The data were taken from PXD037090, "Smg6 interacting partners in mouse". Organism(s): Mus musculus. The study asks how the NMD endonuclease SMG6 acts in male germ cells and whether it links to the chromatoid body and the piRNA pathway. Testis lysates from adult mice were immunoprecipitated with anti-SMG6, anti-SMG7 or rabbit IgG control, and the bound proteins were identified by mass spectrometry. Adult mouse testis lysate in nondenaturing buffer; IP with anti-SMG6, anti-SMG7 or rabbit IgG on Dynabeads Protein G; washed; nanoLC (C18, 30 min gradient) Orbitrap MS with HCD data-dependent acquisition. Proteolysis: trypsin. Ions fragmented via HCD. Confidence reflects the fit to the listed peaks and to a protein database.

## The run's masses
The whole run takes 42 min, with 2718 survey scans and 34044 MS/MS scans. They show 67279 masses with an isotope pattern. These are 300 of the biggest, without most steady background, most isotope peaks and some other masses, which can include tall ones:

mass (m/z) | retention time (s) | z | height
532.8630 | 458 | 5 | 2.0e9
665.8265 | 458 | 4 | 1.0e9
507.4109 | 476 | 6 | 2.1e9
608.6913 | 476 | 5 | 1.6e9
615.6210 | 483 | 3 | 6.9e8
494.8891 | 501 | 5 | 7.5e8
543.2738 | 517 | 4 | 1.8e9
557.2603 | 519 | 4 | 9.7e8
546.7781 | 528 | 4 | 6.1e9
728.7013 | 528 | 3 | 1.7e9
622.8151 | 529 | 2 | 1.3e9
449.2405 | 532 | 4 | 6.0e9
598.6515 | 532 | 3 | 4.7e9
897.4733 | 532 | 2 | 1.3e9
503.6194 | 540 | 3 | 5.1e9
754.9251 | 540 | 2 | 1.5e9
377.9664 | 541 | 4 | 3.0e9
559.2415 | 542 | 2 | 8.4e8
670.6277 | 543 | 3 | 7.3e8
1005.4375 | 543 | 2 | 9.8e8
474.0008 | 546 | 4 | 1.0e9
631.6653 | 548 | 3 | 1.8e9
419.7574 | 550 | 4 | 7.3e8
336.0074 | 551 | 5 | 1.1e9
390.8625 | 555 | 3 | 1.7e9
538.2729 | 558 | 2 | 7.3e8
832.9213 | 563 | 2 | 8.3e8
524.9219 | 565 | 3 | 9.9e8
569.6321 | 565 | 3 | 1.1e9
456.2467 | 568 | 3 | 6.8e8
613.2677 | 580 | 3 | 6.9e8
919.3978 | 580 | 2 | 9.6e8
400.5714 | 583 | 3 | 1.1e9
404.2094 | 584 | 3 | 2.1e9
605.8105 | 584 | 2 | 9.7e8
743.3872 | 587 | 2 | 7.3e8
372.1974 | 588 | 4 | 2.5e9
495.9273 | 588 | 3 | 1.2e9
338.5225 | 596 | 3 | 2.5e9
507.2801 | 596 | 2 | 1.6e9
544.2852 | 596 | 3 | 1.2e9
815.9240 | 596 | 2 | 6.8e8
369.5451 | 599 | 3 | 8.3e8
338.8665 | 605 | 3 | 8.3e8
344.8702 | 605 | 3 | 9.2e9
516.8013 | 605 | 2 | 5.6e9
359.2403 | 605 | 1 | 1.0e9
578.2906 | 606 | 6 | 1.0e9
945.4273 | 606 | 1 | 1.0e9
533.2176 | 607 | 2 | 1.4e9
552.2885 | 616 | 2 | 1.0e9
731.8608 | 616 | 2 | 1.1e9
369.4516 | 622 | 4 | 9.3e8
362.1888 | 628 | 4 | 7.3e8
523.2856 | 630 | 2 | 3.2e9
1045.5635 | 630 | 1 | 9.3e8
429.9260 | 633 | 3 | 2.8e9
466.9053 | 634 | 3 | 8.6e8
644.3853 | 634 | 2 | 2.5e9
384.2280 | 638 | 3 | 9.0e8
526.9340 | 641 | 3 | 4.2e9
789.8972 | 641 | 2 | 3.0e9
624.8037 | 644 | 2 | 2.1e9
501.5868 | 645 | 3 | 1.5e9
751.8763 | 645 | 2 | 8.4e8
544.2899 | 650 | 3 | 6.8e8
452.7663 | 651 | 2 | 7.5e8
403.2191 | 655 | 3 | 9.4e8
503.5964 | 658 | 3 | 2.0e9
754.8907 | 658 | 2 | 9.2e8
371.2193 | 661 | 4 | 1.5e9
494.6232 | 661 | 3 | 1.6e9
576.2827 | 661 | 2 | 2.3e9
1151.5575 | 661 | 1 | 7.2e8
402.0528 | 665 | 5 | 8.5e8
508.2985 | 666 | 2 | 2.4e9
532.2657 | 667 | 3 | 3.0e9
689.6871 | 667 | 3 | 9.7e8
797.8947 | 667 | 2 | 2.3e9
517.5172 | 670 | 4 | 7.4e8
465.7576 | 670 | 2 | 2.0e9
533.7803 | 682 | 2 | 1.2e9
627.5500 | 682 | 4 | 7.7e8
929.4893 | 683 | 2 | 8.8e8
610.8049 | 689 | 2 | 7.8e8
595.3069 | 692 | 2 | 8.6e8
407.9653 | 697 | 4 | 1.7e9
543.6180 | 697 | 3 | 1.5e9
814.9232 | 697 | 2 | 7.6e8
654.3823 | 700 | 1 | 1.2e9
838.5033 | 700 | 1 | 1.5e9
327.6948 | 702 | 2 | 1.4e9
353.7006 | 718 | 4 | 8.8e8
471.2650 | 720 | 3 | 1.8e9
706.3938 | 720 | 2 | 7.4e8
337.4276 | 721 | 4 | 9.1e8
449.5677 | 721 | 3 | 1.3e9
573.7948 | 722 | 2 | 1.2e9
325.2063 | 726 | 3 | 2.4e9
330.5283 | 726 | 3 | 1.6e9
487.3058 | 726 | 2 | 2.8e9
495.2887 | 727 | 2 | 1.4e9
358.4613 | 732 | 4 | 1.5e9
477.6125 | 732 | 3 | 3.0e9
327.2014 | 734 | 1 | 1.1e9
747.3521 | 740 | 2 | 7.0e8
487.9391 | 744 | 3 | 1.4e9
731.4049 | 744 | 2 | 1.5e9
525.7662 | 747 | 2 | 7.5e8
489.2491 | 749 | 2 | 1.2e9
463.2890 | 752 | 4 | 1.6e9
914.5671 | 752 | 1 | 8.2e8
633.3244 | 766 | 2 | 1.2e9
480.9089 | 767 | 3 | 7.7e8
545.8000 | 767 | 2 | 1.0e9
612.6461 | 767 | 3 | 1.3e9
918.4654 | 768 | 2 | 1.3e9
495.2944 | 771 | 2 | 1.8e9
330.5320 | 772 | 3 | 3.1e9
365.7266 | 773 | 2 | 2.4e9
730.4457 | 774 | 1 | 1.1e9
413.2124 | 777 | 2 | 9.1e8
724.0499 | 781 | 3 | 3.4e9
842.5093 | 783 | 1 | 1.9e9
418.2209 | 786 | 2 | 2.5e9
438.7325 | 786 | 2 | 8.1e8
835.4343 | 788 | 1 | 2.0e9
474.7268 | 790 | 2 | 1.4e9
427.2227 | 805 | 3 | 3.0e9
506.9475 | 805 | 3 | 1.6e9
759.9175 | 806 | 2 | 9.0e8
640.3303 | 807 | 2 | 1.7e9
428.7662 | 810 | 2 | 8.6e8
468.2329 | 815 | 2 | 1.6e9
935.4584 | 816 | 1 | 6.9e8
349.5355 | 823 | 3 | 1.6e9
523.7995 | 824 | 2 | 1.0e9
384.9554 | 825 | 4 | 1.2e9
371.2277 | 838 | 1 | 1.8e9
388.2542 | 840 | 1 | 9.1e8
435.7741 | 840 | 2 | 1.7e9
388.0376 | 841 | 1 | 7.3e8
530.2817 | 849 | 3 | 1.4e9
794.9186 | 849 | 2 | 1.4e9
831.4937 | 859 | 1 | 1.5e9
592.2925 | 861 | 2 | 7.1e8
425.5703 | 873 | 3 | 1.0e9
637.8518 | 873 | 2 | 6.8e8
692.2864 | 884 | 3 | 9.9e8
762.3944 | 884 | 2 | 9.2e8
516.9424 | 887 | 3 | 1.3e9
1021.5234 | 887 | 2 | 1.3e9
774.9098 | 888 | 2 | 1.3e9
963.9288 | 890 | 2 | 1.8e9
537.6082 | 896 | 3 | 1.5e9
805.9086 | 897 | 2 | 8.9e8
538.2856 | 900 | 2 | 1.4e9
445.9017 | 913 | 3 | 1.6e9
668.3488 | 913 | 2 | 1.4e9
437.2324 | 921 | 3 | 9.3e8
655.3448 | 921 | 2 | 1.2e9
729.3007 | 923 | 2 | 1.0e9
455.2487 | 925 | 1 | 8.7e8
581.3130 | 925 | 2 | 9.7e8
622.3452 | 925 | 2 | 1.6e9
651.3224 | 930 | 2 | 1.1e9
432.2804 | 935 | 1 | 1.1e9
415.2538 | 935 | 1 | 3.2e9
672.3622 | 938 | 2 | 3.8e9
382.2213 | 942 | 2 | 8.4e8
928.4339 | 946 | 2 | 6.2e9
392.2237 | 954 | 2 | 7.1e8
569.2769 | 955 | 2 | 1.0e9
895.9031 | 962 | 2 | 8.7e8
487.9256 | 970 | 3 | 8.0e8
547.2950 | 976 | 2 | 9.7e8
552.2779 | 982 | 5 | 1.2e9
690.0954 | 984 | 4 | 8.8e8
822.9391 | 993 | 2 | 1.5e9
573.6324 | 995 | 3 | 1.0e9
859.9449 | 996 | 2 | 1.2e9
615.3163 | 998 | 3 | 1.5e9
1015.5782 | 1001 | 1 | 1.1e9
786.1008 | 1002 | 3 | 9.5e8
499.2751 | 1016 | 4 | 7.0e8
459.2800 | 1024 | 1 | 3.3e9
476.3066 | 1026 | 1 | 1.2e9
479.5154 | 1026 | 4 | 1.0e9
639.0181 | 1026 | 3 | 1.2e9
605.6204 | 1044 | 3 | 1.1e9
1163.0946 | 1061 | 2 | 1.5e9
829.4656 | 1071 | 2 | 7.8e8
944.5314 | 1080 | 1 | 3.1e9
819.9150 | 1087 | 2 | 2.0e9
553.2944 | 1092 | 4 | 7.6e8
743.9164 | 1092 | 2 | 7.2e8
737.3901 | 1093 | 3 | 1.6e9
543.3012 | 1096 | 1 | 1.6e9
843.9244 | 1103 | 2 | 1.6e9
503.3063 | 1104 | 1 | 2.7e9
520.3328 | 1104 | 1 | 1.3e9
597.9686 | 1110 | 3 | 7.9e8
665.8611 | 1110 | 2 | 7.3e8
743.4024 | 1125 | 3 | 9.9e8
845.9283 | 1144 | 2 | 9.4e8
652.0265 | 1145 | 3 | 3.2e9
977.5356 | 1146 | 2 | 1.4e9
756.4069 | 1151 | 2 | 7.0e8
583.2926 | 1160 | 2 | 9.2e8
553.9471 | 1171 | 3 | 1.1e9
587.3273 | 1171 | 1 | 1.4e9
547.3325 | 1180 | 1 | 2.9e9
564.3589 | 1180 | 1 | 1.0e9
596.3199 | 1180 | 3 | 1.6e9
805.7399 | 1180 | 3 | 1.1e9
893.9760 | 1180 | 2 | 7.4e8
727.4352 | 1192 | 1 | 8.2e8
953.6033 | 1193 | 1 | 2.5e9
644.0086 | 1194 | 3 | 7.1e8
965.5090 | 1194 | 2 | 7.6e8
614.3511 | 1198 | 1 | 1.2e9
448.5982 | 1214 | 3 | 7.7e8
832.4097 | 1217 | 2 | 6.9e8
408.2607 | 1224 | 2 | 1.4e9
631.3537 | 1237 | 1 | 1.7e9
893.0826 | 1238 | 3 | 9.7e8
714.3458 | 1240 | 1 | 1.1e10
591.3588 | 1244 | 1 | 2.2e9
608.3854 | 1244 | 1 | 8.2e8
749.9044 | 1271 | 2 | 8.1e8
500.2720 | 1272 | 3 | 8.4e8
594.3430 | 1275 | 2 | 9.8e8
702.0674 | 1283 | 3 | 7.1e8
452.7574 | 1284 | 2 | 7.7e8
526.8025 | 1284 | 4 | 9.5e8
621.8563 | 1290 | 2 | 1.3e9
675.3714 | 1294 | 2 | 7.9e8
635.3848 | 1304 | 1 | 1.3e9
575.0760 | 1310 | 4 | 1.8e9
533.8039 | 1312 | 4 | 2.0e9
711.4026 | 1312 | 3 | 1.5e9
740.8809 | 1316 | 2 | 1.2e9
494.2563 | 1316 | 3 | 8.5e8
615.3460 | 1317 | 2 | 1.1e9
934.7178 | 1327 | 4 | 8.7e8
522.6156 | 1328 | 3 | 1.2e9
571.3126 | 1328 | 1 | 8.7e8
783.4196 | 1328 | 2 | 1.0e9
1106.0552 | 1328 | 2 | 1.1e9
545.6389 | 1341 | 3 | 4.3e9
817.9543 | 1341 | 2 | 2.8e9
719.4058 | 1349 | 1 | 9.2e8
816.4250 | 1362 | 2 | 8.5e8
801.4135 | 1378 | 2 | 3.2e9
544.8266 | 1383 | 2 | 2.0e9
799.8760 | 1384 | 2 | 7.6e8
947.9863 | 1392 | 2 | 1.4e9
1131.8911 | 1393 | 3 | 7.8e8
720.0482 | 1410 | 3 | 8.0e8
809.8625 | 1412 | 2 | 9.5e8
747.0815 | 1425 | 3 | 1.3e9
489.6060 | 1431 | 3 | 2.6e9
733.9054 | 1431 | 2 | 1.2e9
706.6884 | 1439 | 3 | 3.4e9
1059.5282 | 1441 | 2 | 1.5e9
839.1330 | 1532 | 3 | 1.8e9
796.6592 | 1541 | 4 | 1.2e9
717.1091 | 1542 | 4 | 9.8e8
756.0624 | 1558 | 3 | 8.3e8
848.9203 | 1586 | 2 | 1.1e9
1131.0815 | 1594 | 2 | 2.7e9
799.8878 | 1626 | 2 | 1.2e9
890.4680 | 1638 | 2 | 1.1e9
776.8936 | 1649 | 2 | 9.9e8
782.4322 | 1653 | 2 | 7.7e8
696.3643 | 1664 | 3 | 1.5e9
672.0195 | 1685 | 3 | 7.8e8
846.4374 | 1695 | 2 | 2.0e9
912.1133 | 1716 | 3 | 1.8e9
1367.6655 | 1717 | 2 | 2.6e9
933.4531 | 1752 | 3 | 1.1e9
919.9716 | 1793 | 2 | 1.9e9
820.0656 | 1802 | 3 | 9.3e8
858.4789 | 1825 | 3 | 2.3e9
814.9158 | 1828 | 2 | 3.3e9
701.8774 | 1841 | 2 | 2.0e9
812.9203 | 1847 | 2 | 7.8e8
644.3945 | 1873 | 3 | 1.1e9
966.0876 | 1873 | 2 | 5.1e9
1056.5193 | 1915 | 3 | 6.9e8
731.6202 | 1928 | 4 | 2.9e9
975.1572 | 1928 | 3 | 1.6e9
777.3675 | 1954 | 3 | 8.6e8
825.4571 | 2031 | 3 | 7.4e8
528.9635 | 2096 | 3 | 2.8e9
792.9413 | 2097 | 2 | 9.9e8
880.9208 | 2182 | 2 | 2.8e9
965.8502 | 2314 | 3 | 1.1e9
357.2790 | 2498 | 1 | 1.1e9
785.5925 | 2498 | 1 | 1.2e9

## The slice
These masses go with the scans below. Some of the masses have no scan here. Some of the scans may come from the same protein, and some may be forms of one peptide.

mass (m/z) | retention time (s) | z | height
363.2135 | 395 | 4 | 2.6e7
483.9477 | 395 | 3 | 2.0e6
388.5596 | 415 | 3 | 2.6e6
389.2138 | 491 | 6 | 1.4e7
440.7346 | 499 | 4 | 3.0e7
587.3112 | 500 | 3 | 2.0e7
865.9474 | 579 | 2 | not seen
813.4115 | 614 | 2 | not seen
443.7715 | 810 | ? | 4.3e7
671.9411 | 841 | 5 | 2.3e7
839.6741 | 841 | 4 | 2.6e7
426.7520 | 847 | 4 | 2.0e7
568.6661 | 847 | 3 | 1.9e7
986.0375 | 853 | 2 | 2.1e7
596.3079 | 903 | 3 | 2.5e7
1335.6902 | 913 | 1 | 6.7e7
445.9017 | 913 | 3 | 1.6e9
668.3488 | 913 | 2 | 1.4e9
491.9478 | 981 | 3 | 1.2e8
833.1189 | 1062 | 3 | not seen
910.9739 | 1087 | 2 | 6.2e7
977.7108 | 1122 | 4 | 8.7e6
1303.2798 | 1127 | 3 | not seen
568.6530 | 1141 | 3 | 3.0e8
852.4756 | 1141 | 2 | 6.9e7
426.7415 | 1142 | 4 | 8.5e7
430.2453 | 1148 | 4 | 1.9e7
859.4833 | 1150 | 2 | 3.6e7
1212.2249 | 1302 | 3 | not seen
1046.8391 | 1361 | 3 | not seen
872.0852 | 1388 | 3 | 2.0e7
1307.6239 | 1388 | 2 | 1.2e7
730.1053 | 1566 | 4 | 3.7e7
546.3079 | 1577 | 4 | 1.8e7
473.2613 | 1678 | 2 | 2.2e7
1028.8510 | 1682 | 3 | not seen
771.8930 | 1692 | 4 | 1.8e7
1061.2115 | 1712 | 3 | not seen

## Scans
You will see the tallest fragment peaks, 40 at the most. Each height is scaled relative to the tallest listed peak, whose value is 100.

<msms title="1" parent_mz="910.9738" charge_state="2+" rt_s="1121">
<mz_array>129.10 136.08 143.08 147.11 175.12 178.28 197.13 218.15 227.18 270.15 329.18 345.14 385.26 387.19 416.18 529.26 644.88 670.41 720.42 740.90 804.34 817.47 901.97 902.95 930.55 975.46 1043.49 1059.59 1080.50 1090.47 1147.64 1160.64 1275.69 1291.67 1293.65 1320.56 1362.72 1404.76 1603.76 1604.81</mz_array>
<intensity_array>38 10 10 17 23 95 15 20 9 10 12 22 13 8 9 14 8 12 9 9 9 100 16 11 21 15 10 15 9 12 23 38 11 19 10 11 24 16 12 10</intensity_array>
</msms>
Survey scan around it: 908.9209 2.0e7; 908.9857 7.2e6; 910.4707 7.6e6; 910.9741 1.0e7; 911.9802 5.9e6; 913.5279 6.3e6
Sequence: SSLEEQSFSRPLLEAK
Reliability: 0.90
Peak assignments: 129.10 = y1-H2O, 147.11 = y1, 218.15 = y2, 270.15 = b3-H2O, 329.18 = y3-H2O, 670.41 = y6, 901.97 = precursor-H2O++, 1147.64 = y10, 1275.69 = y11, 1404.76 = y12
Likely interfering peptide: AASDIAMTELPPTHPIR [z=2] - 143.08 = b2, 175.12 = y1, 345.14 = b4, 385.26 = y3, 529.26 = b6, 720.42 = y6, 817.47 = y7, 930.55 = y8, 1059.59 = y9, 1160.64 = y10, 1362.72 = y12

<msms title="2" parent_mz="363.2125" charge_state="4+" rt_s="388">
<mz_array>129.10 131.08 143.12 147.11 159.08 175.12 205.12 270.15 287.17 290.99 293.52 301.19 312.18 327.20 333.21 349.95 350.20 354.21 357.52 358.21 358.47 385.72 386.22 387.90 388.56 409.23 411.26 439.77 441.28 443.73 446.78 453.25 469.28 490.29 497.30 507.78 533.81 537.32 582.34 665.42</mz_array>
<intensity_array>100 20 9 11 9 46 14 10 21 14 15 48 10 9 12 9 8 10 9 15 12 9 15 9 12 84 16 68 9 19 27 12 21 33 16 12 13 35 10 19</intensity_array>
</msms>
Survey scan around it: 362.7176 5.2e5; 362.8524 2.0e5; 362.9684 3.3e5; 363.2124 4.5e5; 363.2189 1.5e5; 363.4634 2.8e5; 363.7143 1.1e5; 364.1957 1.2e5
Sequence: KSAPSTGGVKKPHR
Reliability: 0.99
Peak assignments: 131.08 = internal SA-CO, 159.08 = internal SA, 175.12 = y1, 205.12 = y3++, 270.15 = b3-NH3, 287.17 = b3, 293.52 = y8+++, 312.18 = y2, 327.20 = y9+++, 333.21 = y5++, 388.56 = y11+++, 409.23 = y3, 411.26 = y7++, 439.77 = y8++, 453.25 = b5-H2O, 490.29 = y9++, 533.81 = y10++, 537.32 = y4, 582.34 = y11++, 665.42 = y5

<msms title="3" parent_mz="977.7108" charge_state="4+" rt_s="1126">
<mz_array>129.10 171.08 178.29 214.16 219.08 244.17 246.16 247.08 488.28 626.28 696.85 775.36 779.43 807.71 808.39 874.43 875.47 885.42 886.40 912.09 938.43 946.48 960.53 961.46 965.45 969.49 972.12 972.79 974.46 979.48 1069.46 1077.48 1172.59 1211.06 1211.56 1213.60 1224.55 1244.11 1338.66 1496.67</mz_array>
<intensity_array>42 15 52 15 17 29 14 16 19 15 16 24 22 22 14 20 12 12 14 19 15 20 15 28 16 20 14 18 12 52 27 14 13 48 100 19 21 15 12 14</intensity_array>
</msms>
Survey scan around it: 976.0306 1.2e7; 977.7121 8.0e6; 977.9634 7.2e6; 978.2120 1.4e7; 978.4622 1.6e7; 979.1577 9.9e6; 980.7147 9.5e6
Sequence: QLTESSEEAKEAAIPGLNEDEVASGKTEQESLC[Carbamidomethyl]TEK
Reliability: 0.60
Peak assignments: 129.10 = y1-H2O, 214.16 = a2, 626.28 = internal PGLNED, 775.36 = b7, 807.71 = y22+++, 972.12 = b28+++, 1077.48 = y19++, 1211.06 = y22++, 1211.56 = b34+++, 1224.55 = y10, 1338.66 = y25++, 1496.67 = y13

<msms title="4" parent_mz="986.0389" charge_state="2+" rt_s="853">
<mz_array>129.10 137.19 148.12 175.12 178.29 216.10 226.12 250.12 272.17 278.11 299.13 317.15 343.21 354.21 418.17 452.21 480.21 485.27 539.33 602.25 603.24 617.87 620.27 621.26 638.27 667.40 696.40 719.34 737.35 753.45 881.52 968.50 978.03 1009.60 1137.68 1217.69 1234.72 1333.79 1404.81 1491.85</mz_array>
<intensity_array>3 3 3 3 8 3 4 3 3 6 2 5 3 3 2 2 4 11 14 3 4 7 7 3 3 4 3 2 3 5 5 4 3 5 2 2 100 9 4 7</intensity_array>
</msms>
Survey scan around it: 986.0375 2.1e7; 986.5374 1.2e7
Sequence: TTNYSAVPQKQTLPVAPR
Reliability: 0.99
Peak assignments: 175.12 = y1, 216.10 = internal TN, 226.12 = internal PQ, 250.12 = internal NY-CO, 272.17 = y2, 278.11 = internal NY, 299.13 = b3-H2O, 317.15 = b3, 343.21 = y3, 354.21 = internal PQK, 452.21 = a4, 480.21 = b4, 539.33 = y5, 617.87 = y11++, 620.27 = b6-H2O, 621.26 = b6-NH3, 638.27 = b6, 667.40 = y12++, 696.40 = internal PQKQTL, 719.34 = b7-H2O, 737.35 = b7, 753.45 = y7, 881.52 = y8, 1009.60 = y9, 1137.68 = y10, 1217.69 = y11-NH3, 1234.72 = y11, 1333.79 = y12, 1404.81 = y13, 1491.85 = y14

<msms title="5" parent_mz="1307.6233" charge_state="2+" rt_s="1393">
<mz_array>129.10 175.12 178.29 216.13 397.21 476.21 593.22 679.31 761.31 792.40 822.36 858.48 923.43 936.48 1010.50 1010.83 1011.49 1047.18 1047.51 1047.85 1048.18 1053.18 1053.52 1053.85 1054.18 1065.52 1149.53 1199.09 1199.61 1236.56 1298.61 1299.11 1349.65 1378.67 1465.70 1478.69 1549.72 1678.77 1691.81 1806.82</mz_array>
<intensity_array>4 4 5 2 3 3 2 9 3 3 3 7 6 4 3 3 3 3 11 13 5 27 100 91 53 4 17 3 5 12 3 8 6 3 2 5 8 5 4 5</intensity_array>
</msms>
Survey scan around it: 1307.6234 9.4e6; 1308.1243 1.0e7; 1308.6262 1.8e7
Sequence: AFSTSVSKQEAELSPEMISSGSWR
Reliability: 0.99
Peak assignments: 175.12 = y1, 476.21 = b5-H2O, 679.31 = y6, 792.40 = y7, 936.48 = b9, 1011.49 = y18++, 1047.51 = b10-H2O, 1065.52 = b10, 1149.53 = y10, 1236.56 = y11, 1298.61 = precursor-H2O++, 1299.11 = precursor-NH3++, 1349.65 = y12, 1378.67 = b13, 1465.70 = b14, 1478.69 = y13, 1549.72 = y14, 1678.77 = y15, 1691.81 = b16, 1806.82 = y16

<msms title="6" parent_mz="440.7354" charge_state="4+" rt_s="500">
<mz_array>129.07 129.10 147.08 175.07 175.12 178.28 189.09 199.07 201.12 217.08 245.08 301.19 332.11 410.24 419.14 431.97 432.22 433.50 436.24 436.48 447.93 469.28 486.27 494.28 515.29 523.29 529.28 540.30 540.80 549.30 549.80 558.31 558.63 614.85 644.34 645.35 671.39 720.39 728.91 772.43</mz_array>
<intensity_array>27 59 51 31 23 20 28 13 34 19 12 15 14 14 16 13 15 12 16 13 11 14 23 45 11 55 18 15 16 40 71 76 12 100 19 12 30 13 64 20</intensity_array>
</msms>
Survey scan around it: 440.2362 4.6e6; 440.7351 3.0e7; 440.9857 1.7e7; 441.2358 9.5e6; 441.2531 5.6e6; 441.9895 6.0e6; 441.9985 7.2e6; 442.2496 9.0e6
Sequence: SSEDIIQSKKEDRPK
Reliability: 0.99
Peak assignments: 129.10 = y1-H2O, 147.08 = a2, 175.07 = b2, 189.09 = internal SE-CO, 199.07 = internal SE-H2O, 217.08 = internal SE, 245.08 = internal ED, 332.11 = internal SED, 410.24 = y10+++, 419.14 = b4, 436.24 = precursor-H2O++++, 436.48 = precursor-H2O++++ isotope, 447.93 = y11+++, 486.27 = y12+++, 494.28 = y8++, 515.29 = y4, 529.28 = y13+++, 549.30 = y9-H2O++, 558.31 = y9++, 614.85 = y10++, 644.34 = y5, 671.39 = y11++, 720.39 = y12-NH3++, 728.91 = y12++, 772.43 = y6

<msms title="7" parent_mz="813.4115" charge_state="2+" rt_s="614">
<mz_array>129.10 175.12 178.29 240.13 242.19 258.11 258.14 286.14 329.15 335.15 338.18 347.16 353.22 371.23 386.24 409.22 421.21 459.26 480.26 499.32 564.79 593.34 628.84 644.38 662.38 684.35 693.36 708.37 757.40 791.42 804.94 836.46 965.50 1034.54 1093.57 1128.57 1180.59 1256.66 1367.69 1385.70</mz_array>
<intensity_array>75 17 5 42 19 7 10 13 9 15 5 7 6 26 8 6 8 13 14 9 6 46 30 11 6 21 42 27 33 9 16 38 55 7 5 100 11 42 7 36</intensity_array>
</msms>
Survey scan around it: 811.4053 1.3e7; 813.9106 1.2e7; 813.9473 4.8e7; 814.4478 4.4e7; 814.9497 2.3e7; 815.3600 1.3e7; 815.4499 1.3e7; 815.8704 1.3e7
Sequence: SSTAVSSFANSKPGSAK
Reliability: 0.90
Peak assignments: 129.10 = y1-H2O, 258.11 = b3-H2O, 329.15 = b4-H2O, 347.16 = b4, 459.26 = y5, 1093.57 = y11, 1180.59 = y12

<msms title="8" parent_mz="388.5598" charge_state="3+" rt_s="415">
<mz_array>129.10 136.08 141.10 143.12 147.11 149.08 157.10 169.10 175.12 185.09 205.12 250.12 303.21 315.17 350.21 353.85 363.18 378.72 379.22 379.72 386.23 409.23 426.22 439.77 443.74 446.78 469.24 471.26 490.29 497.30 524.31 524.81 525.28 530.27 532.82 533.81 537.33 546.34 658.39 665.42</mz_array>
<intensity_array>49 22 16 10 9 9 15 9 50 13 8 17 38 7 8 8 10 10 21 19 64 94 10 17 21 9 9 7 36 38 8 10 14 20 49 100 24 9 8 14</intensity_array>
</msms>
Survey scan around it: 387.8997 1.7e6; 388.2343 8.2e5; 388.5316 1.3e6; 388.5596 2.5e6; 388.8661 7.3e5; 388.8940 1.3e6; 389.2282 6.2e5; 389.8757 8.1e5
Compared with scan 2, the neutral mass is about 286.16 Da lighter. Shared peaks include scan 2's y1, y3, y3++, y4, y5, y8++, y9++ and y10++.
Sequence: PSTGGVKKPHR
Reliability: 0.99
Peak assignments: 157.10 = a2, 175.12 = y1, 185.09 = b2, 205.12 = y3++, 315.17 = internal TGGV, 409.23 = y3, 439.77 = y8++, 490.29 = y9++, 524.81 = y10-H2O++, 533.81 = y10++, 537.33 = y4, 665.42 = y5

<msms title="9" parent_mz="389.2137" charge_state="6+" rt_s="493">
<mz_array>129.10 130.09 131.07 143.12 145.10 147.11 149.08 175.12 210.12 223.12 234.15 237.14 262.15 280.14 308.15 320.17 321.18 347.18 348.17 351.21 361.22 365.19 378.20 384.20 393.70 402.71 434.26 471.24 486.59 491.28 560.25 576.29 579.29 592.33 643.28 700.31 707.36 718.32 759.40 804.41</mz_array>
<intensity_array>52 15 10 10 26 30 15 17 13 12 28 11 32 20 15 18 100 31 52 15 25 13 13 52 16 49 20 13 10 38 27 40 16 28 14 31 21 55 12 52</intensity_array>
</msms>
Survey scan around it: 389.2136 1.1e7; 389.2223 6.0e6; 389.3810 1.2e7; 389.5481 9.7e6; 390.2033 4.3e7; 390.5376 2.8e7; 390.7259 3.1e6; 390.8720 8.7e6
Sequence: TAPVHKPAAPSEEKKPETAVSR
Reliability: 0.60
Peak assignments: 145.10 = a2, 175.12 = y1, 262.15 = y2, 361.22 = y3, 486.59 = y13+++, 759.40 = y7

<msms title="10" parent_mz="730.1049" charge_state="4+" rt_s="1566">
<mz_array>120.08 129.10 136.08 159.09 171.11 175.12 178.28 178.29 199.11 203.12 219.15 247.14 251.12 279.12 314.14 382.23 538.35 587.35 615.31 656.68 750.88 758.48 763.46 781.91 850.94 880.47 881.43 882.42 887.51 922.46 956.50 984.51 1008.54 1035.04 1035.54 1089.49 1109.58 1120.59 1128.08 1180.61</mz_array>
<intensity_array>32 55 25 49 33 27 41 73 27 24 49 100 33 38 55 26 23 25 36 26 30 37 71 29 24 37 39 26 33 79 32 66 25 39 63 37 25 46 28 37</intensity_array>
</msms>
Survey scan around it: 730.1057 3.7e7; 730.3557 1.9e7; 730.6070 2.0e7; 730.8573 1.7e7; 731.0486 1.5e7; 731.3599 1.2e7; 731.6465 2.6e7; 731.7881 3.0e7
Sequence: PTDMSMWTGPLSLHEVDEQPQHLLR
Reliability: 0.90
Peak assignments: 159.09 = imm(W), 171.11 = a2, 175.12 = y1, 199.11 = b2, 314.14 = b3, 382.23 = y6++, 538.35 = y4, 656.68 = y17+++, 750.88 = y12++, 763.46 = y6, 850.94 = y14++, 984.51 = y17++, 1035.04 = y18++, 1035.54 = y18++ isotope, 1128.08 = y19++

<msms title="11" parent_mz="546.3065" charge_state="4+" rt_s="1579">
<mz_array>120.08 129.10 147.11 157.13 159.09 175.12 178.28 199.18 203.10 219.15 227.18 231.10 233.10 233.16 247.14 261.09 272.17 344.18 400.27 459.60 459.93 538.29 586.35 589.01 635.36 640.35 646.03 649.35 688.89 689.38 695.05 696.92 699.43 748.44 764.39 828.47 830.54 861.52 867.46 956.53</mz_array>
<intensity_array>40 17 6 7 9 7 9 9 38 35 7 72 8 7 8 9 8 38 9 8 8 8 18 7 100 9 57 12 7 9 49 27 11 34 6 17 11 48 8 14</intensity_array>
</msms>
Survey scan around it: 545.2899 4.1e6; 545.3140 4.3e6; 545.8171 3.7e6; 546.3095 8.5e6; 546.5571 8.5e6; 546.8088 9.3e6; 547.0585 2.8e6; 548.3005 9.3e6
Sequence: VFGDNEKPLLIQELWKPR
Reliability: 0.99
Peak assignments: 120.08 = imm(F), 159.09 = imm(W), 175.12 = y1, 219.15 = a2, 247.14 = b2, 272.17 = y2, 400.27 = y3, 586.35 = y4, 646.03 = y16+++, 695.05 = y17+++, 696.92 = y11++, 699.43 = y5, 828.47 = y6, 956.53 = y7

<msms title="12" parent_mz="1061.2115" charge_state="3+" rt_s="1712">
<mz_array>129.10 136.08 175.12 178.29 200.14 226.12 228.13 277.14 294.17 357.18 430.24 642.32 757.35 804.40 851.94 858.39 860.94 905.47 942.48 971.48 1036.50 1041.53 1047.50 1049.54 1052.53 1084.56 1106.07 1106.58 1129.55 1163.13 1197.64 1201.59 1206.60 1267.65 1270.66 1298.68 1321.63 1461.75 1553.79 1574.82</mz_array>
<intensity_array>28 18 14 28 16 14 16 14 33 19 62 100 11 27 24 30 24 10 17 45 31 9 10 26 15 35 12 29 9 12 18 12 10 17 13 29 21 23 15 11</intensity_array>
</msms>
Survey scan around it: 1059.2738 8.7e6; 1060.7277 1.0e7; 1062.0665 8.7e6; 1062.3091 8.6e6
Sequence: HRPGSISWDGLDTGKLYTLILTDPDAPSR
Reliability: 0.99
Peak assignments: 136.08 = imm(Y), 175.12 = y1, 277.14 = b2-NH3, 294.17 = b2, 430.24 = y4, 642.32 = y6, 757.35 = y7, 804.40 = b15++, 851.94 = b16-H2O++, 858.39 = y8, 860.94 = b16++, 942.48 = b17++, 971.48 = y9, 1036.50 = b9, 1049.54 = b19++, 1084.56 = y10, 1106.07 = b20++, 1106.58 = b20++ isotope, 1197.64 = y11, 1206.60 = b11, 1267.65 = y23++, 1270.66 = b23++, 1298.68 = y12, 1321.63 = b12, 1461.75 = y13

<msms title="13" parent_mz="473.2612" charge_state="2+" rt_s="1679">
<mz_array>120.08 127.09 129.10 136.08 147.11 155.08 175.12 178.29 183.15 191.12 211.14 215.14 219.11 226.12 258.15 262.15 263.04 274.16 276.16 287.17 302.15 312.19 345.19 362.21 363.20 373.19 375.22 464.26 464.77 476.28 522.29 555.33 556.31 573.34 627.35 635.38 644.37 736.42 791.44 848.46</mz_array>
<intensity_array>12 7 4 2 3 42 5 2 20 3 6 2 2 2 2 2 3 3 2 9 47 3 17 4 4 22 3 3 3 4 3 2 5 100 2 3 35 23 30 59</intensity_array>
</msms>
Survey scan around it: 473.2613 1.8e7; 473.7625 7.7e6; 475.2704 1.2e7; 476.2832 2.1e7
Sequence: [Acetyl]-MKALDGLR
Reliability: 0.50
Peak assignments: 175.12 = y1, 274.16 = a2, 287.17 = y5++, 302.15 = b2, 345.19 = a3, 373.19 = b3, 464.26 = precursor-H2O++, 555.33 = y5-H2O, 556.31 = y5-NH3, 573.34 = y5, 627.35 = y6-NH3, 644.37 = y6

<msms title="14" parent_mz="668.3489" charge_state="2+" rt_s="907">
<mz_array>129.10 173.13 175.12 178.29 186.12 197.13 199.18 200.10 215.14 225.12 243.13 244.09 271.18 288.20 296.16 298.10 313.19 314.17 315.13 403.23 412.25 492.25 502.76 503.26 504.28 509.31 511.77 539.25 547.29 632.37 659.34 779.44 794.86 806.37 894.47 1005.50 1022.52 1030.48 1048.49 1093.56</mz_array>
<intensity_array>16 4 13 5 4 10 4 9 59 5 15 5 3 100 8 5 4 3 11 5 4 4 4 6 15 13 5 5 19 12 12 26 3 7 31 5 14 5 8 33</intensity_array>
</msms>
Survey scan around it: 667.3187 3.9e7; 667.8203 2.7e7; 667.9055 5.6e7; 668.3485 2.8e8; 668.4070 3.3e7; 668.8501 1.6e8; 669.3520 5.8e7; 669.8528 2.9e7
Sequence: EIAQDFKTDLR
Reliability: 0.99
Peak assignments: 175.12 = y1, 200.10 = internal AQ, 215.14 = a2, 225.12 = b2-H2O, 243.13 = b2, 244.09 = internal QD, 271.18 = y2-NH3, 288.20 = y2, 296.16 = b3-H2O, 313.19 = internal IAQ, 314.17 = b3, 315.13 = internal AQD, 403.23 = y3, 492.25 = internal DFKT, 502.76 = y8-H2O++, 503.26 = y8-NH3++, 504.28 = y4, 511.77 = y8++, 539.25 = b5-H2O, 547.29 = y9++, 632.37 = y5, 659.34 = precursor-H2O++, 779.44 = y6, 894.47 = y7, 1005.50 = y8-NH3, 1022.52 = y8, 1030.48 = b9-H2O, 1048.49 = b9, 1093.56 = y9

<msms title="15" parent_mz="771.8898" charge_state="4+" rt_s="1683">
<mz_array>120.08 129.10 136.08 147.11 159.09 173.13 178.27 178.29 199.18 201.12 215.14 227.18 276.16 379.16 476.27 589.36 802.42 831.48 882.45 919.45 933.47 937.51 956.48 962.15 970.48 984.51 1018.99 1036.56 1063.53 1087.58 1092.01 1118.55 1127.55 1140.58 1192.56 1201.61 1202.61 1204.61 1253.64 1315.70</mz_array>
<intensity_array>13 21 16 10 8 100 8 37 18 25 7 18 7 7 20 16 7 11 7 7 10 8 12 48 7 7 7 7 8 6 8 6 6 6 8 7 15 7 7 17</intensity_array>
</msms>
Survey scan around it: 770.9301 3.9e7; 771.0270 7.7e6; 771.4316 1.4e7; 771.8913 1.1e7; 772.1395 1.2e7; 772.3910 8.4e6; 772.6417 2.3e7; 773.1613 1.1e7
Sequence: SISGAYVQNKEFRETVEEGEEIISLEK
Reliability: 0.90
Peak assignments: 120.08 = imm(F), 129.10 = y1-H2O, 136.08 = imm(Y), 147.11 = y1, 173.13 = a2, 199.18 = internal II-CO, 201.12 = b2, 227.18 = internal II, 276.16 = y2, 379.16 = internal SGAY, 476.27 = y4, 589.36 = y5, 831.48 = y7, 962.15 = y25+++, 1118.55 = b20-H2O++, 1127.55 = b20++, 1253.64 = y21++

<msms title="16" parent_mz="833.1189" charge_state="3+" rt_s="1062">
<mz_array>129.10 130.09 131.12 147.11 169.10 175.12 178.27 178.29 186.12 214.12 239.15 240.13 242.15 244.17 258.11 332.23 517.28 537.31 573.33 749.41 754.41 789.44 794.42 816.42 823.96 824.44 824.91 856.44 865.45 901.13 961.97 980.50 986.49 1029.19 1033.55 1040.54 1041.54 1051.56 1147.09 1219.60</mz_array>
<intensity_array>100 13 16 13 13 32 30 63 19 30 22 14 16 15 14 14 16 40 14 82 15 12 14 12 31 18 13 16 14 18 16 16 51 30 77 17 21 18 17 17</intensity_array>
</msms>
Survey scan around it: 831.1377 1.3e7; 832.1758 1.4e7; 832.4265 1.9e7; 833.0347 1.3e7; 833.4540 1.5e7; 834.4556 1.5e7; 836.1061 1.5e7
Sequence: VNLSPVTPAKDASLAPAAQEPPAPR
Reliability: 0.90
Peak assignments: 175.12 = y1, 186.12 = a2, 214.12 = b2, 240.13 = internal APA, 517.28 = y10++, 537.31 = y5, 794.42 = y7, 865.45 = y8, 1033.55 = y10

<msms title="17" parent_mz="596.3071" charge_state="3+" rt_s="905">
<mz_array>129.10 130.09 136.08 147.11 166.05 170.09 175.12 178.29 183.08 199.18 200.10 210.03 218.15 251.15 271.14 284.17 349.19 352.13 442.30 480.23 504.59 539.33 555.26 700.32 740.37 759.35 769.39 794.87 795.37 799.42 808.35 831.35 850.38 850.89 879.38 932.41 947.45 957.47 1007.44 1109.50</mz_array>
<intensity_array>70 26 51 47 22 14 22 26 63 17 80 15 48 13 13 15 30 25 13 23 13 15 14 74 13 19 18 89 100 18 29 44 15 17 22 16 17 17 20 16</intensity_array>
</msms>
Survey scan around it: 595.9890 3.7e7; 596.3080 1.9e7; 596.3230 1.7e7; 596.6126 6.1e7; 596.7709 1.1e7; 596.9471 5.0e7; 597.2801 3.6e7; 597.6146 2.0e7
Sequence: RYEETEAQLQAALHK
Reliability: 0.90
Peak assignments: 129.10 = y1-H2O, 130.09 = y1-NH3, 136.08 = imm(Y), 147.11 = y1, 284.17 = y2, 539.33 = y5, 808.35 = b6, 879.38 = b7, 1007.44 = b8

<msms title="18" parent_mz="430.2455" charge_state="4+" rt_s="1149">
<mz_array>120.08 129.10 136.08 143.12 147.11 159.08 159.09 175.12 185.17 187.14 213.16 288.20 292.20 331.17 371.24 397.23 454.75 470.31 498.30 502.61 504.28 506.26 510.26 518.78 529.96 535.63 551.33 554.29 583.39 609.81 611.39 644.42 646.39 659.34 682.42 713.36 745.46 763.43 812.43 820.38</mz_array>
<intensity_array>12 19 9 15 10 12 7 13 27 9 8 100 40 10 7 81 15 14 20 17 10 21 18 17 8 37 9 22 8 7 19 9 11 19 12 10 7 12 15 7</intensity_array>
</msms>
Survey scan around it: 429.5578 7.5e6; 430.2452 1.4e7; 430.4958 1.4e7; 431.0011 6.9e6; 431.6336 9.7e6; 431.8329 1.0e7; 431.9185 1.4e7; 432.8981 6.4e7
Relative to scan 14, this peptide measures about 382.27 Da heavier. The peaks in common include scan 14's y1, y2 and y4.
Sequence: LVREIAQDFK[Methyl]TDLR
Reliability: 0.90
Peak assignments: 120.08 = imm(F), 175.12 = y1, 185.17 = a2, 213.16 = b2, 288.20 = y2, 397.23 = y6++, 454.75 = y7++, 470.31 = a4, 498.30 = b4, 502.61 = y12+++, 504.28 = y4, 506.26 = internal DFK[Methyl]T, 510.26 = y8-NH3++, 518.78 = y8++, 535.63 = y13+++, 554.29 = y9++, 583.39 = a5, 611.39 = b5, 646.39 = y5, 682.42 = b6

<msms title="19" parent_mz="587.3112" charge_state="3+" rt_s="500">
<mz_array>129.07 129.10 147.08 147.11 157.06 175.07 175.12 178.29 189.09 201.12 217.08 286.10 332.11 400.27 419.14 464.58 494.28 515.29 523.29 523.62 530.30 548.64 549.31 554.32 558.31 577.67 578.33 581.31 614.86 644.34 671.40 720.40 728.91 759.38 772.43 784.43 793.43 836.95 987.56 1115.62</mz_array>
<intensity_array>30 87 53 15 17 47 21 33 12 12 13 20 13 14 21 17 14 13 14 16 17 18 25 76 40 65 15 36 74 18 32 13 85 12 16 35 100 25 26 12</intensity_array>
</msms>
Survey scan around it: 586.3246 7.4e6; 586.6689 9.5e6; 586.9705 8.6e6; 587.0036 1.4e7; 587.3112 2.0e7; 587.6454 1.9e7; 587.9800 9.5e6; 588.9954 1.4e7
Same neutral mass as scan 6, at another charge and at about the same time. Recurring here: that scan's y4, y5, y6, y8++, y9++, y10++, y11++ and y12++.
Sequence: SSEDIIQSKKEDRPK
Reliability: 0.99
Peak assignments: 129.10 = y1-H2O, 147.08 = a2, 147.11 = y1, 157.06 = b2-H2O, 175.07 = b2, 189.09 = internal SE-CO, 217.08 = internal SE, 286.10 = b3-H2O, 332.11 = internal SED, 400.27 = y3, 419.14 = b4, 494.28 = y8++, 515.29 = y4, 549.31 = y9-H2O++, 558.31 = y9++, 581.31 = precursor-H2O+++, 614.86 = y10++, 644.34 = y5, 671.40 = y11++, 720.40 = y12-NH3++, 728.91 = y12++, 772.43 = y6, 784.43 = y13-H2O++, 793.43 = y13++, 836.95 = y14++, 987.56 = y8, 1115.62 = y9

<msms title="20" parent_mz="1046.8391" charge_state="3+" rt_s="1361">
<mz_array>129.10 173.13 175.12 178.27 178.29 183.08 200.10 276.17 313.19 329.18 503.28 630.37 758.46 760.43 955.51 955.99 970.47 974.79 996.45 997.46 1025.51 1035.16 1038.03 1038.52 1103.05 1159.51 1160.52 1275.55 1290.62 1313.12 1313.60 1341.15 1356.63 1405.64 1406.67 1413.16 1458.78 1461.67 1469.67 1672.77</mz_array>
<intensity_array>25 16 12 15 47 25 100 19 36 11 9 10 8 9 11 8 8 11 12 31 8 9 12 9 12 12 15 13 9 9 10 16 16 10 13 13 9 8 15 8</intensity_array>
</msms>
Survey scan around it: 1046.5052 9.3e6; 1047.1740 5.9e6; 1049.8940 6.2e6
Sequence: SLQETNMMYMHNTVSLEEELKKANAAR
Reliability: 0.90
Peak assignments: 173.13 = a2, 175.12 = y1, 329.18 = b3, 630.37 = y6, 758.46 = y7, 955.51 = y17++, 996.45 = b17-H2O++, 1290.62 = y22++, 1341.15 = y23++, 1458.78 = y13

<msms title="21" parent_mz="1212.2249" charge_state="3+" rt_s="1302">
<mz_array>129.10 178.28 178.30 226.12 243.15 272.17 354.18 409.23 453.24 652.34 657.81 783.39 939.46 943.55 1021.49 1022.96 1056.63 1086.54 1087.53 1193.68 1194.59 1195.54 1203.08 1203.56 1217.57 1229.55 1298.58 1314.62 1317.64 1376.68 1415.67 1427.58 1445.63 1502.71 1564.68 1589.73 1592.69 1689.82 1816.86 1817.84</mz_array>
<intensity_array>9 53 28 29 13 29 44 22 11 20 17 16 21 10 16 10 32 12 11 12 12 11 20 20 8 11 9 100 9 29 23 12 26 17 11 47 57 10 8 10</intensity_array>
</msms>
Sequence: VSNTLHMSTEESEFPQQVSSTPMFSENTVHPR as its M+1 isotope
Reliability: 0.90
Peak assignments: 226.12 = internal PQ, 272.17 = y2, 354.18 = internal PQQ, 409.23 = y3, 453.24 = internal PQQV, 652.34 = b6, 657.81 = y11++, 783.39 = b7, 939.46 = y8, 1021.49 = y18++, 1022.96 = b18++, 1086.54 = y9, 1203.08 = y21++, 1217.57 = y10, 1229.55 = b11, 1298.58 = b12-H2O, 1314.62 = y11, 1415.67 = y12, 1445.63 = b13, 1502.71 = y13, 1589.73 = y14, 1592.69 = b14, 1816.86 = y16

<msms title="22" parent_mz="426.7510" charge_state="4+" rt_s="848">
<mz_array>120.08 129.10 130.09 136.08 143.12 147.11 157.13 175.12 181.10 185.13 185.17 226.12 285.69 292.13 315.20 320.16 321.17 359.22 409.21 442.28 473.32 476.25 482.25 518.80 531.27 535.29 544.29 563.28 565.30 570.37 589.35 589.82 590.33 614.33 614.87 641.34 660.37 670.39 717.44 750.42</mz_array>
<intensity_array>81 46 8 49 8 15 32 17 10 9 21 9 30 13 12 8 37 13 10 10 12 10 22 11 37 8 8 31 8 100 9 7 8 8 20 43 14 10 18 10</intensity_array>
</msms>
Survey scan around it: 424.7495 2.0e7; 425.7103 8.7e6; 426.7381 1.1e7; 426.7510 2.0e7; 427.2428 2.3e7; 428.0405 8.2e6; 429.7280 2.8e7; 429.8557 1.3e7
Sequence: ALYQLAQKKPFTPAK
Reliability: 0.90
Peak assignments: 120.08 = imm(F), 129.10 = y1-H2O, 130.09 = y1-NH3, 136.08 = imm(Y), 147.11 = y1, 157.13 = a2, 185.13 = b2, 315.20 = y3, 476.25 = b4, 614.87 = y11++, 660.37 = b6, 670.39 = y12-NH3++
Likely interfering peptide: DKYGVFPLRGK [z=3] - 473.32 = y4, 563.28 = b5, 570.37 = y5, 717.44 = y6

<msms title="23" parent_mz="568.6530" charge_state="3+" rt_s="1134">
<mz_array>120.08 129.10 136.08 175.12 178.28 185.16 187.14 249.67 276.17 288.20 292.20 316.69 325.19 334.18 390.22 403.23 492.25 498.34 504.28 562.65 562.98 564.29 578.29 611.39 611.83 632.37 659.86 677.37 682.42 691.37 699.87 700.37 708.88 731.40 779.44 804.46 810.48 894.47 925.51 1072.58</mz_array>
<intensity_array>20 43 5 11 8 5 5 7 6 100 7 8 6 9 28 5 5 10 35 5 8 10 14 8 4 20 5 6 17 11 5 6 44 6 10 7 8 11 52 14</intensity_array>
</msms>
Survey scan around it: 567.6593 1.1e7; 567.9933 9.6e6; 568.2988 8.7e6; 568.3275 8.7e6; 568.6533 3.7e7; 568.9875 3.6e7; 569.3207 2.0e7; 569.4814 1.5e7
Relative to scan 18, the neutral mass is about 14.02 Da lighter. Recurring here: scan 18's b5, b6, y1, y2 and y4. Shifted by that mass, divided by the ion's charge: that scan's y5 to 632.37, y6++ to 390.22.
Sequence: LVREIAQDFKTDLR
Reliability: 0.99
Peak assignments: 120.08 = imm(F), 175.12 = y1, 185.16 = a2, 276.17 = internal FK, 288.20 = y2, 316.69 = y5++, 390.22 = y6++, 403.23 = y3, 492.25 = internal DFKT, 504.28 = y4, 562.65 = precursor-H2O+++, 562.98 = precursor-NH3+++, 611.39 = b5, 632.37 = y5, 682.42 = b6, 699.87 = b12-H2O++, 700.37 = b12-H2O++ isotope, 708.88 = b12++, 779.44 = y6, 810.48 = b7, 894.47 = y7, 925.51 = b8, 1072.58 = b9

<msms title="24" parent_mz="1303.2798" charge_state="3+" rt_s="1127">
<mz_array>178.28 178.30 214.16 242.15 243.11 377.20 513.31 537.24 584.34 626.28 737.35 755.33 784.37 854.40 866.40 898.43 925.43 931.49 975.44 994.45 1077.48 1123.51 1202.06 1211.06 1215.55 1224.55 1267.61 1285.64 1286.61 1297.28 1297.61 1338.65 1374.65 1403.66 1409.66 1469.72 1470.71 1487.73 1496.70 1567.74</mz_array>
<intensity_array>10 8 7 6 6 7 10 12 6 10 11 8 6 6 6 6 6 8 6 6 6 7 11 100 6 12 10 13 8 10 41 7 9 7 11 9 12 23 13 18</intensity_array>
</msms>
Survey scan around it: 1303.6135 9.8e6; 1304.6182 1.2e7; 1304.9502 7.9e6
Sequence: QLTESSEEAKEAAIPGLNEDEVASGKTEQESLC[Carbamidomethyl]TEK
Reliability: 0.90
Peak assignments: 214.16 = a2, 242.15 = b2, 377.20 = y3, 537.24 = y4, 626.28 = internal PGLNED, 737.35 = y6, 784.37 = y14++, 866.40 = y7, 898.43 = y16++, 975.44 = b9, 994.45 = y8, 1077.48 = y19++, 1123.51 = y9, 1202.06 = y22-H2O++, 1211.06 = y22++, 1215.55 = b11-NH3, 1224.55 = y10, 1267.61 = y23++, 1297.28 = precursor-H2O+++, 1297.61 = precursor-NH3+++, 1338.65 = y25++, 1374.65 = b13, 1409.66 = y12, 1469.72 = b14-H2O, 1470.71 = b14-NH3, 1487.73 = b14, 1496.70 = y13, 1567.74 = y14

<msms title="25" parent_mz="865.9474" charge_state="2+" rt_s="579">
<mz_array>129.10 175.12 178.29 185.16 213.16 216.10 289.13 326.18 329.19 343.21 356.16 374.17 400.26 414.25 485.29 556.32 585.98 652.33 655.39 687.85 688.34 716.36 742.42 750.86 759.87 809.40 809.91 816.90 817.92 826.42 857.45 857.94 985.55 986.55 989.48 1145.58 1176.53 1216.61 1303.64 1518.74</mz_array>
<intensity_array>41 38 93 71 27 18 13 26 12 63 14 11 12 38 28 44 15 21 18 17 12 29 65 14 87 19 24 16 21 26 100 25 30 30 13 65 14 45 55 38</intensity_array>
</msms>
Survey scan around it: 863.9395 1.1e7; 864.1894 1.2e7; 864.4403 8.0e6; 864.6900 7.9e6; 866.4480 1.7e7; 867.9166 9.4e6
Sequence: LVSGASAC[Carbamidomethyl]KDSVAAAPAR
Reliability: 0.99
Peak assignments: 175.12 = y1, 185.16 = a2, 213.16 = b2, 216.10 = internal SGA, 289.13 = internal C[Carbamidomethyl]K, 326.18 = y3-NH3, 329.19 = internal SVAA, 343.21 = y3, 414.25 = y4, 485.29 = y5, 556.32 = y6, 652.33 = y13++, 655.39 = y7, 687.85 = y14++, 716.36 = y15++, 742.42 = y8, 750.86 = y16-H2O++, 759.87 = y16++, 857.45 = y9, 985.55 = y10, 986.55 = y10 isotope, 989.48 = b10, 1145.58 = y11, 1216.61 = y12, 1303.64 = y13, 1518.74 = y16

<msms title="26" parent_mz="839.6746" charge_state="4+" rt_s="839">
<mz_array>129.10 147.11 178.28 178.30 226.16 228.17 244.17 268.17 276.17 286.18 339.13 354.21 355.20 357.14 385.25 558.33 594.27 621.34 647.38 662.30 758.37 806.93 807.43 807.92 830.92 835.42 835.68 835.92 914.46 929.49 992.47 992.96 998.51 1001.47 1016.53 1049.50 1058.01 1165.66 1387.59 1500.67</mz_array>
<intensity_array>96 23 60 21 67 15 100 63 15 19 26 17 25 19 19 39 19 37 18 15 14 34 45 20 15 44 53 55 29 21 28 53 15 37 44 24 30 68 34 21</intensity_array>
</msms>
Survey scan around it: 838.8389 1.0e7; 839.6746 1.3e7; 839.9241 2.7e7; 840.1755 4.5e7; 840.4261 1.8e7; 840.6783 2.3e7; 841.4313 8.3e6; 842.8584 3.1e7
Sequence: QGSTLKPATNSTHYREDDIPKSSEDIIQPK
Reliability: 0.90
Peak assignments: 129.10 = y1-H2O, 147.11 = y1, 226.16 = y2-H2O, 244.17 = y2, 354.21 = y3-H2O, 355.20 = y3-NH3, 357.14 = b4-NH3, 621.34 = y11++, 835.42 = precursor-NH3++++, 835.68 = precursor-NH3++++ isotope, 835.92 = precursor-NH3++++ 2nd isotope, 914.46 = y24+++, 929.49 = y8, 992.47 = b18-H2O++, 992.96 = b18-NH3++, 998.51 = b10, 1001.47 = b18++, 1016.53 = y9, 1049.50 = b19-NH3++, 1058.01 = b19++
Likely interfering peptide: ATLVKPTPVNVPVSQK [z=2] - 286.18 = b3, 385.25 = b4, 558.33 = y5, 1165.66 = y11

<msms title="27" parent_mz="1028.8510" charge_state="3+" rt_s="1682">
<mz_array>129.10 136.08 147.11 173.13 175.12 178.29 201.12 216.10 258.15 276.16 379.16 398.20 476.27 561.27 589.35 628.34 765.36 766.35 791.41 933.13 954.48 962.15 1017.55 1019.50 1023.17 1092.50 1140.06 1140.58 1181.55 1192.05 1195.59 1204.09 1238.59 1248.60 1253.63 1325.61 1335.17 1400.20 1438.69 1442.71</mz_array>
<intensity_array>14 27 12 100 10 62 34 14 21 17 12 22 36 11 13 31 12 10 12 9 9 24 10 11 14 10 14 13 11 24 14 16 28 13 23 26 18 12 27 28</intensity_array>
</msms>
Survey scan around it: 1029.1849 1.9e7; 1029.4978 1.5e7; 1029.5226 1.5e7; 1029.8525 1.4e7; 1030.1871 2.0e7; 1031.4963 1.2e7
The same neutral mass as scan 15, at another charge and at about the same time. Shared peaks include scan 15's b2, y1, y2, y4, y5, y21++ and y25+++.
Sequence: SISGAYVQNKEFRETVEEGEEIISLEK
Reliability: 0.90
Peak assignments: 129.10 = y1-H2O, 136.08 = imm(Y), 147.11 = y1, 173.13 = a2, 201.12 = b2, 216.10 = internal SGA, 258.15 = y2-H2O, 276.16 = y2, 379.16 = internal SGAY, 398.20 = b5-H2O, 476.27 = y4, 561.27 = b6-H2O, 589.35 = y5, 933.13 = y24+++, 954.48 = y16++, 962.15 = y25+++, 1017.55 = y9, 1023.17 = precursor-NH3+++, 1192.05 = b21++, 1195.59 = y20-NH3++, 1204.09 = y20++, 1248.60 = b22++, 1253.63 = y21++, 1335.17 = y22++, 1442.71 = y25++

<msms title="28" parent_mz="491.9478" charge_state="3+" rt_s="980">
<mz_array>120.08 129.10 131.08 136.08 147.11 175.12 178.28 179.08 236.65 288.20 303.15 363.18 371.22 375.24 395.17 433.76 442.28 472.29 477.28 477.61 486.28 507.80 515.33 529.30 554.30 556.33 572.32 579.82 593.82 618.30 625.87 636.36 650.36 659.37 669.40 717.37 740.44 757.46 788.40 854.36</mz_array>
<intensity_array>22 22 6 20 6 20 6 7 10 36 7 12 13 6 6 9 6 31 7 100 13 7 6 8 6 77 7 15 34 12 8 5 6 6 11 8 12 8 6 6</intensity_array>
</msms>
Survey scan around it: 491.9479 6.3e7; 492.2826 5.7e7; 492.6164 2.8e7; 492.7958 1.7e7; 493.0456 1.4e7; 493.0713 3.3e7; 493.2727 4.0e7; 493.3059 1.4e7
Sequence: [Carbamyl]-YRPGTVALREIR
Reliability: 0.75
Peak assignments: 136.08 = imm(Y), 175.12 = y1, 179.08 = a1, 288.20 = y2, 363.18 = b2, 371.22 = y10+++, 486.28 = precursor-NH3+++, 529.30 = b9++, 556.33 = y10++, 593.82 = b10++, 618.30 = b5, 625.87 = y11-NH3++, 650.36 = b11++, 669.40 = y5-NH3, 717.37 = b6, 740.44 = y6-NH3, 788.40 = b7

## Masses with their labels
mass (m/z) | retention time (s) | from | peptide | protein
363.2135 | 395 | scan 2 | KSAPSTGGVKKPHR | H3-3a (or a close relative)
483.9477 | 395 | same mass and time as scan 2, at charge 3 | KSAPSTGGVKKPHR | H3-3a (or a close relative)
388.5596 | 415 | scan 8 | PSTGGVKKPHR | H3-3a (or a close relative)
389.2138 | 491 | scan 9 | TAPVHKPAAPSEEKKPETAVSR (uncertain) | Cracd, if the peptide is right
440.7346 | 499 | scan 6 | SSEDIIQSKKEDRPK | Txndc2
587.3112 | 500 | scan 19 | SSEDIIQSKKEDRPK | Txndc2
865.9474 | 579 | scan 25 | LVSGASAC[Carbamidomethyl]KDSVAAAPAR | Hook1
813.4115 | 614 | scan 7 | SSTAVSSFANSKPGSAK | Cul4b
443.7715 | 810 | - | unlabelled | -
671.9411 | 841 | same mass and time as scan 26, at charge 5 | QGSTLKPATNSTHYREDDIPKSSEDIIQPK | Txndc2
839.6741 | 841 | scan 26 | QGSTLKPATNSTHYREDDIPKSSEDIIQPK | Txndc2
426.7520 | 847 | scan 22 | ALYQLAQKKPFTPAK | Farsa
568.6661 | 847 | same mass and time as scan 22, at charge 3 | ALYQLAQKKPFTPAK | Farsa
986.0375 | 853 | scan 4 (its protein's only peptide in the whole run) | TTNYSAVPQKQTLPVAPR | Zc3h14 (rests on one peptide)
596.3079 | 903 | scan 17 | RYEETEAQLQAALHK | Rimbp3
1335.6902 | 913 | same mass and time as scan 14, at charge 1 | EIAQDFKTDLR | H3-3a (or a close relative)
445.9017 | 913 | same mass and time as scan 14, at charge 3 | EIAQDFKTDLR | H3-3a (or a close relative)
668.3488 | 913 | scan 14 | EIAQDFKTDLR | H3-3a (or a close relative)
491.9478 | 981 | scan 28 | [Carbamyl]-YRPGTVALREIR (uncertain) | H3-3a (or a close relative), if the peptide is right
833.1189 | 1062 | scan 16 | VNLSPVTPAKDASLAPAAQEPPAPR | Cracd
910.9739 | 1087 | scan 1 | SSLEEQSFSRPLLEAK | Rimbp3
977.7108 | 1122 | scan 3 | QLTESSEEAKEAAIPGLNEDEVASGKTEQESLC[Carbamidomethyl]TEK (uncertain) | Nasp, if the peptide is right
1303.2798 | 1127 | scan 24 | QLTESSEEAKEAAIPGLNEDEVASGKTEQESLC[Carbamidomethyl]TEK | Nasp
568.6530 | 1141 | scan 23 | LVREIAQDFKTDLR | H3-3a (or a close relative)
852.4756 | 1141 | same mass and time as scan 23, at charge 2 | LVREIAQDFKTDLR | H3-3a (or a close relative)
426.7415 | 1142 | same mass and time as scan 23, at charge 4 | LVREIAQDFKTDLR | H3-3a (or a close relative)
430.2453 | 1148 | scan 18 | LVREIAQDFK[Methyl]TDLR | H3-3a (or a close relative)
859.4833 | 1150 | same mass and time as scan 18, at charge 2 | LVREIAQDFK[Methyl]TDLR | H3-3a (or a close relative)
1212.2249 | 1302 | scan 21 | VSNTLHMSTEESEFPQQVSSTPMFSENTVHPR as its M+1 isotope | Txndc2
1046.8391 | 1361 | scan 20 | SLQETNMMYMHNTVSLEEELKKANAAR | Hook1
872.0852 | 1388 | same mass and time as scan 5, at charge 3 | AFSTSVSKQEAELSPEMISSGSWR | Farsa
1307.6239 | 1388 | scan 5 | AFSTSVSKQEAELSPEMISSGSWR | Farsa
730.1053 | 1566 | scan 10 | PTDMSMWTGPLSLHEVDEQPQHLLR | Pbp2
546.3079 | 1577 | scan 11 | VFGDNEKPLLIQELWKPR | Radil
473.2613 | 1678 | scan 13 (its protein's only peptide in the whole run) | [Acetyl]-MKALDGLR (uncertain) | Znf683, if the peptide is right (rests on one peptide)
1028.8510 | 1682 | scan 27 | SISGAYVQNKEFRETVEEGEEIISLEK | Nasp
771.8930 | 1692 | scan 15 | SISGAYVQNKEFRETVEEGEEIISLEK | Nasp
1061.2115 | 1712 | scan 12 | HRPGSISWDGLDTGKLYTLILTDPDAPSR | a variant or close relative of Pbp2

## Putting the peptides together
- Scans 1 and 17: 2 peptides of RIMS-binding protein 3 (Rimbp3, Q3V0F0). These scans cover residues 580-594 and 961-976 of its 1606 residues.
- Scans 2, 8, 14, 18 and 23: 4 peptides of Histone H3.3 (H3-3a, P84244). These scans cover residues 28-41 and 71-84 of its 136 residues. Each could also come from a close relative. Scan 28 may belong here too.
- Scans 5 and 22: 2 peptides of Phenylalanine--tRNA ligase alpha subunit (Farsa, Q8C0C7). These scans cover residues 180-203 and 335-349 of its 508 residues.
- Scans 6, 19, 21 and 26: 3 peptides of Thioredoxin domain-containing protein 2 (Txndc2, Q6P902). These scans cover residues 48-79, 125-154 and 161-175 of its 515 residues.
- Scans 10 and 12: 2 peptides of Phosphatidylethanolamine-binding protein 2 (Pbp2, Q8VIN1) or of its close relatives.
- Scans 15, 24 and 27: 2 peptides of Nuclear autoantigenic sperm protein (Nasp, Q99MD9). These scans cover residues 204-239 and 242-268 of its 773 residues. Scan 3 may belong here too.
- Scans 20 and 25: 2 peptides of Protein Hook homolog 1 (Hook1, Q8BIL5). These scans cover residues 342-368 and 685-702 of its 728 residues.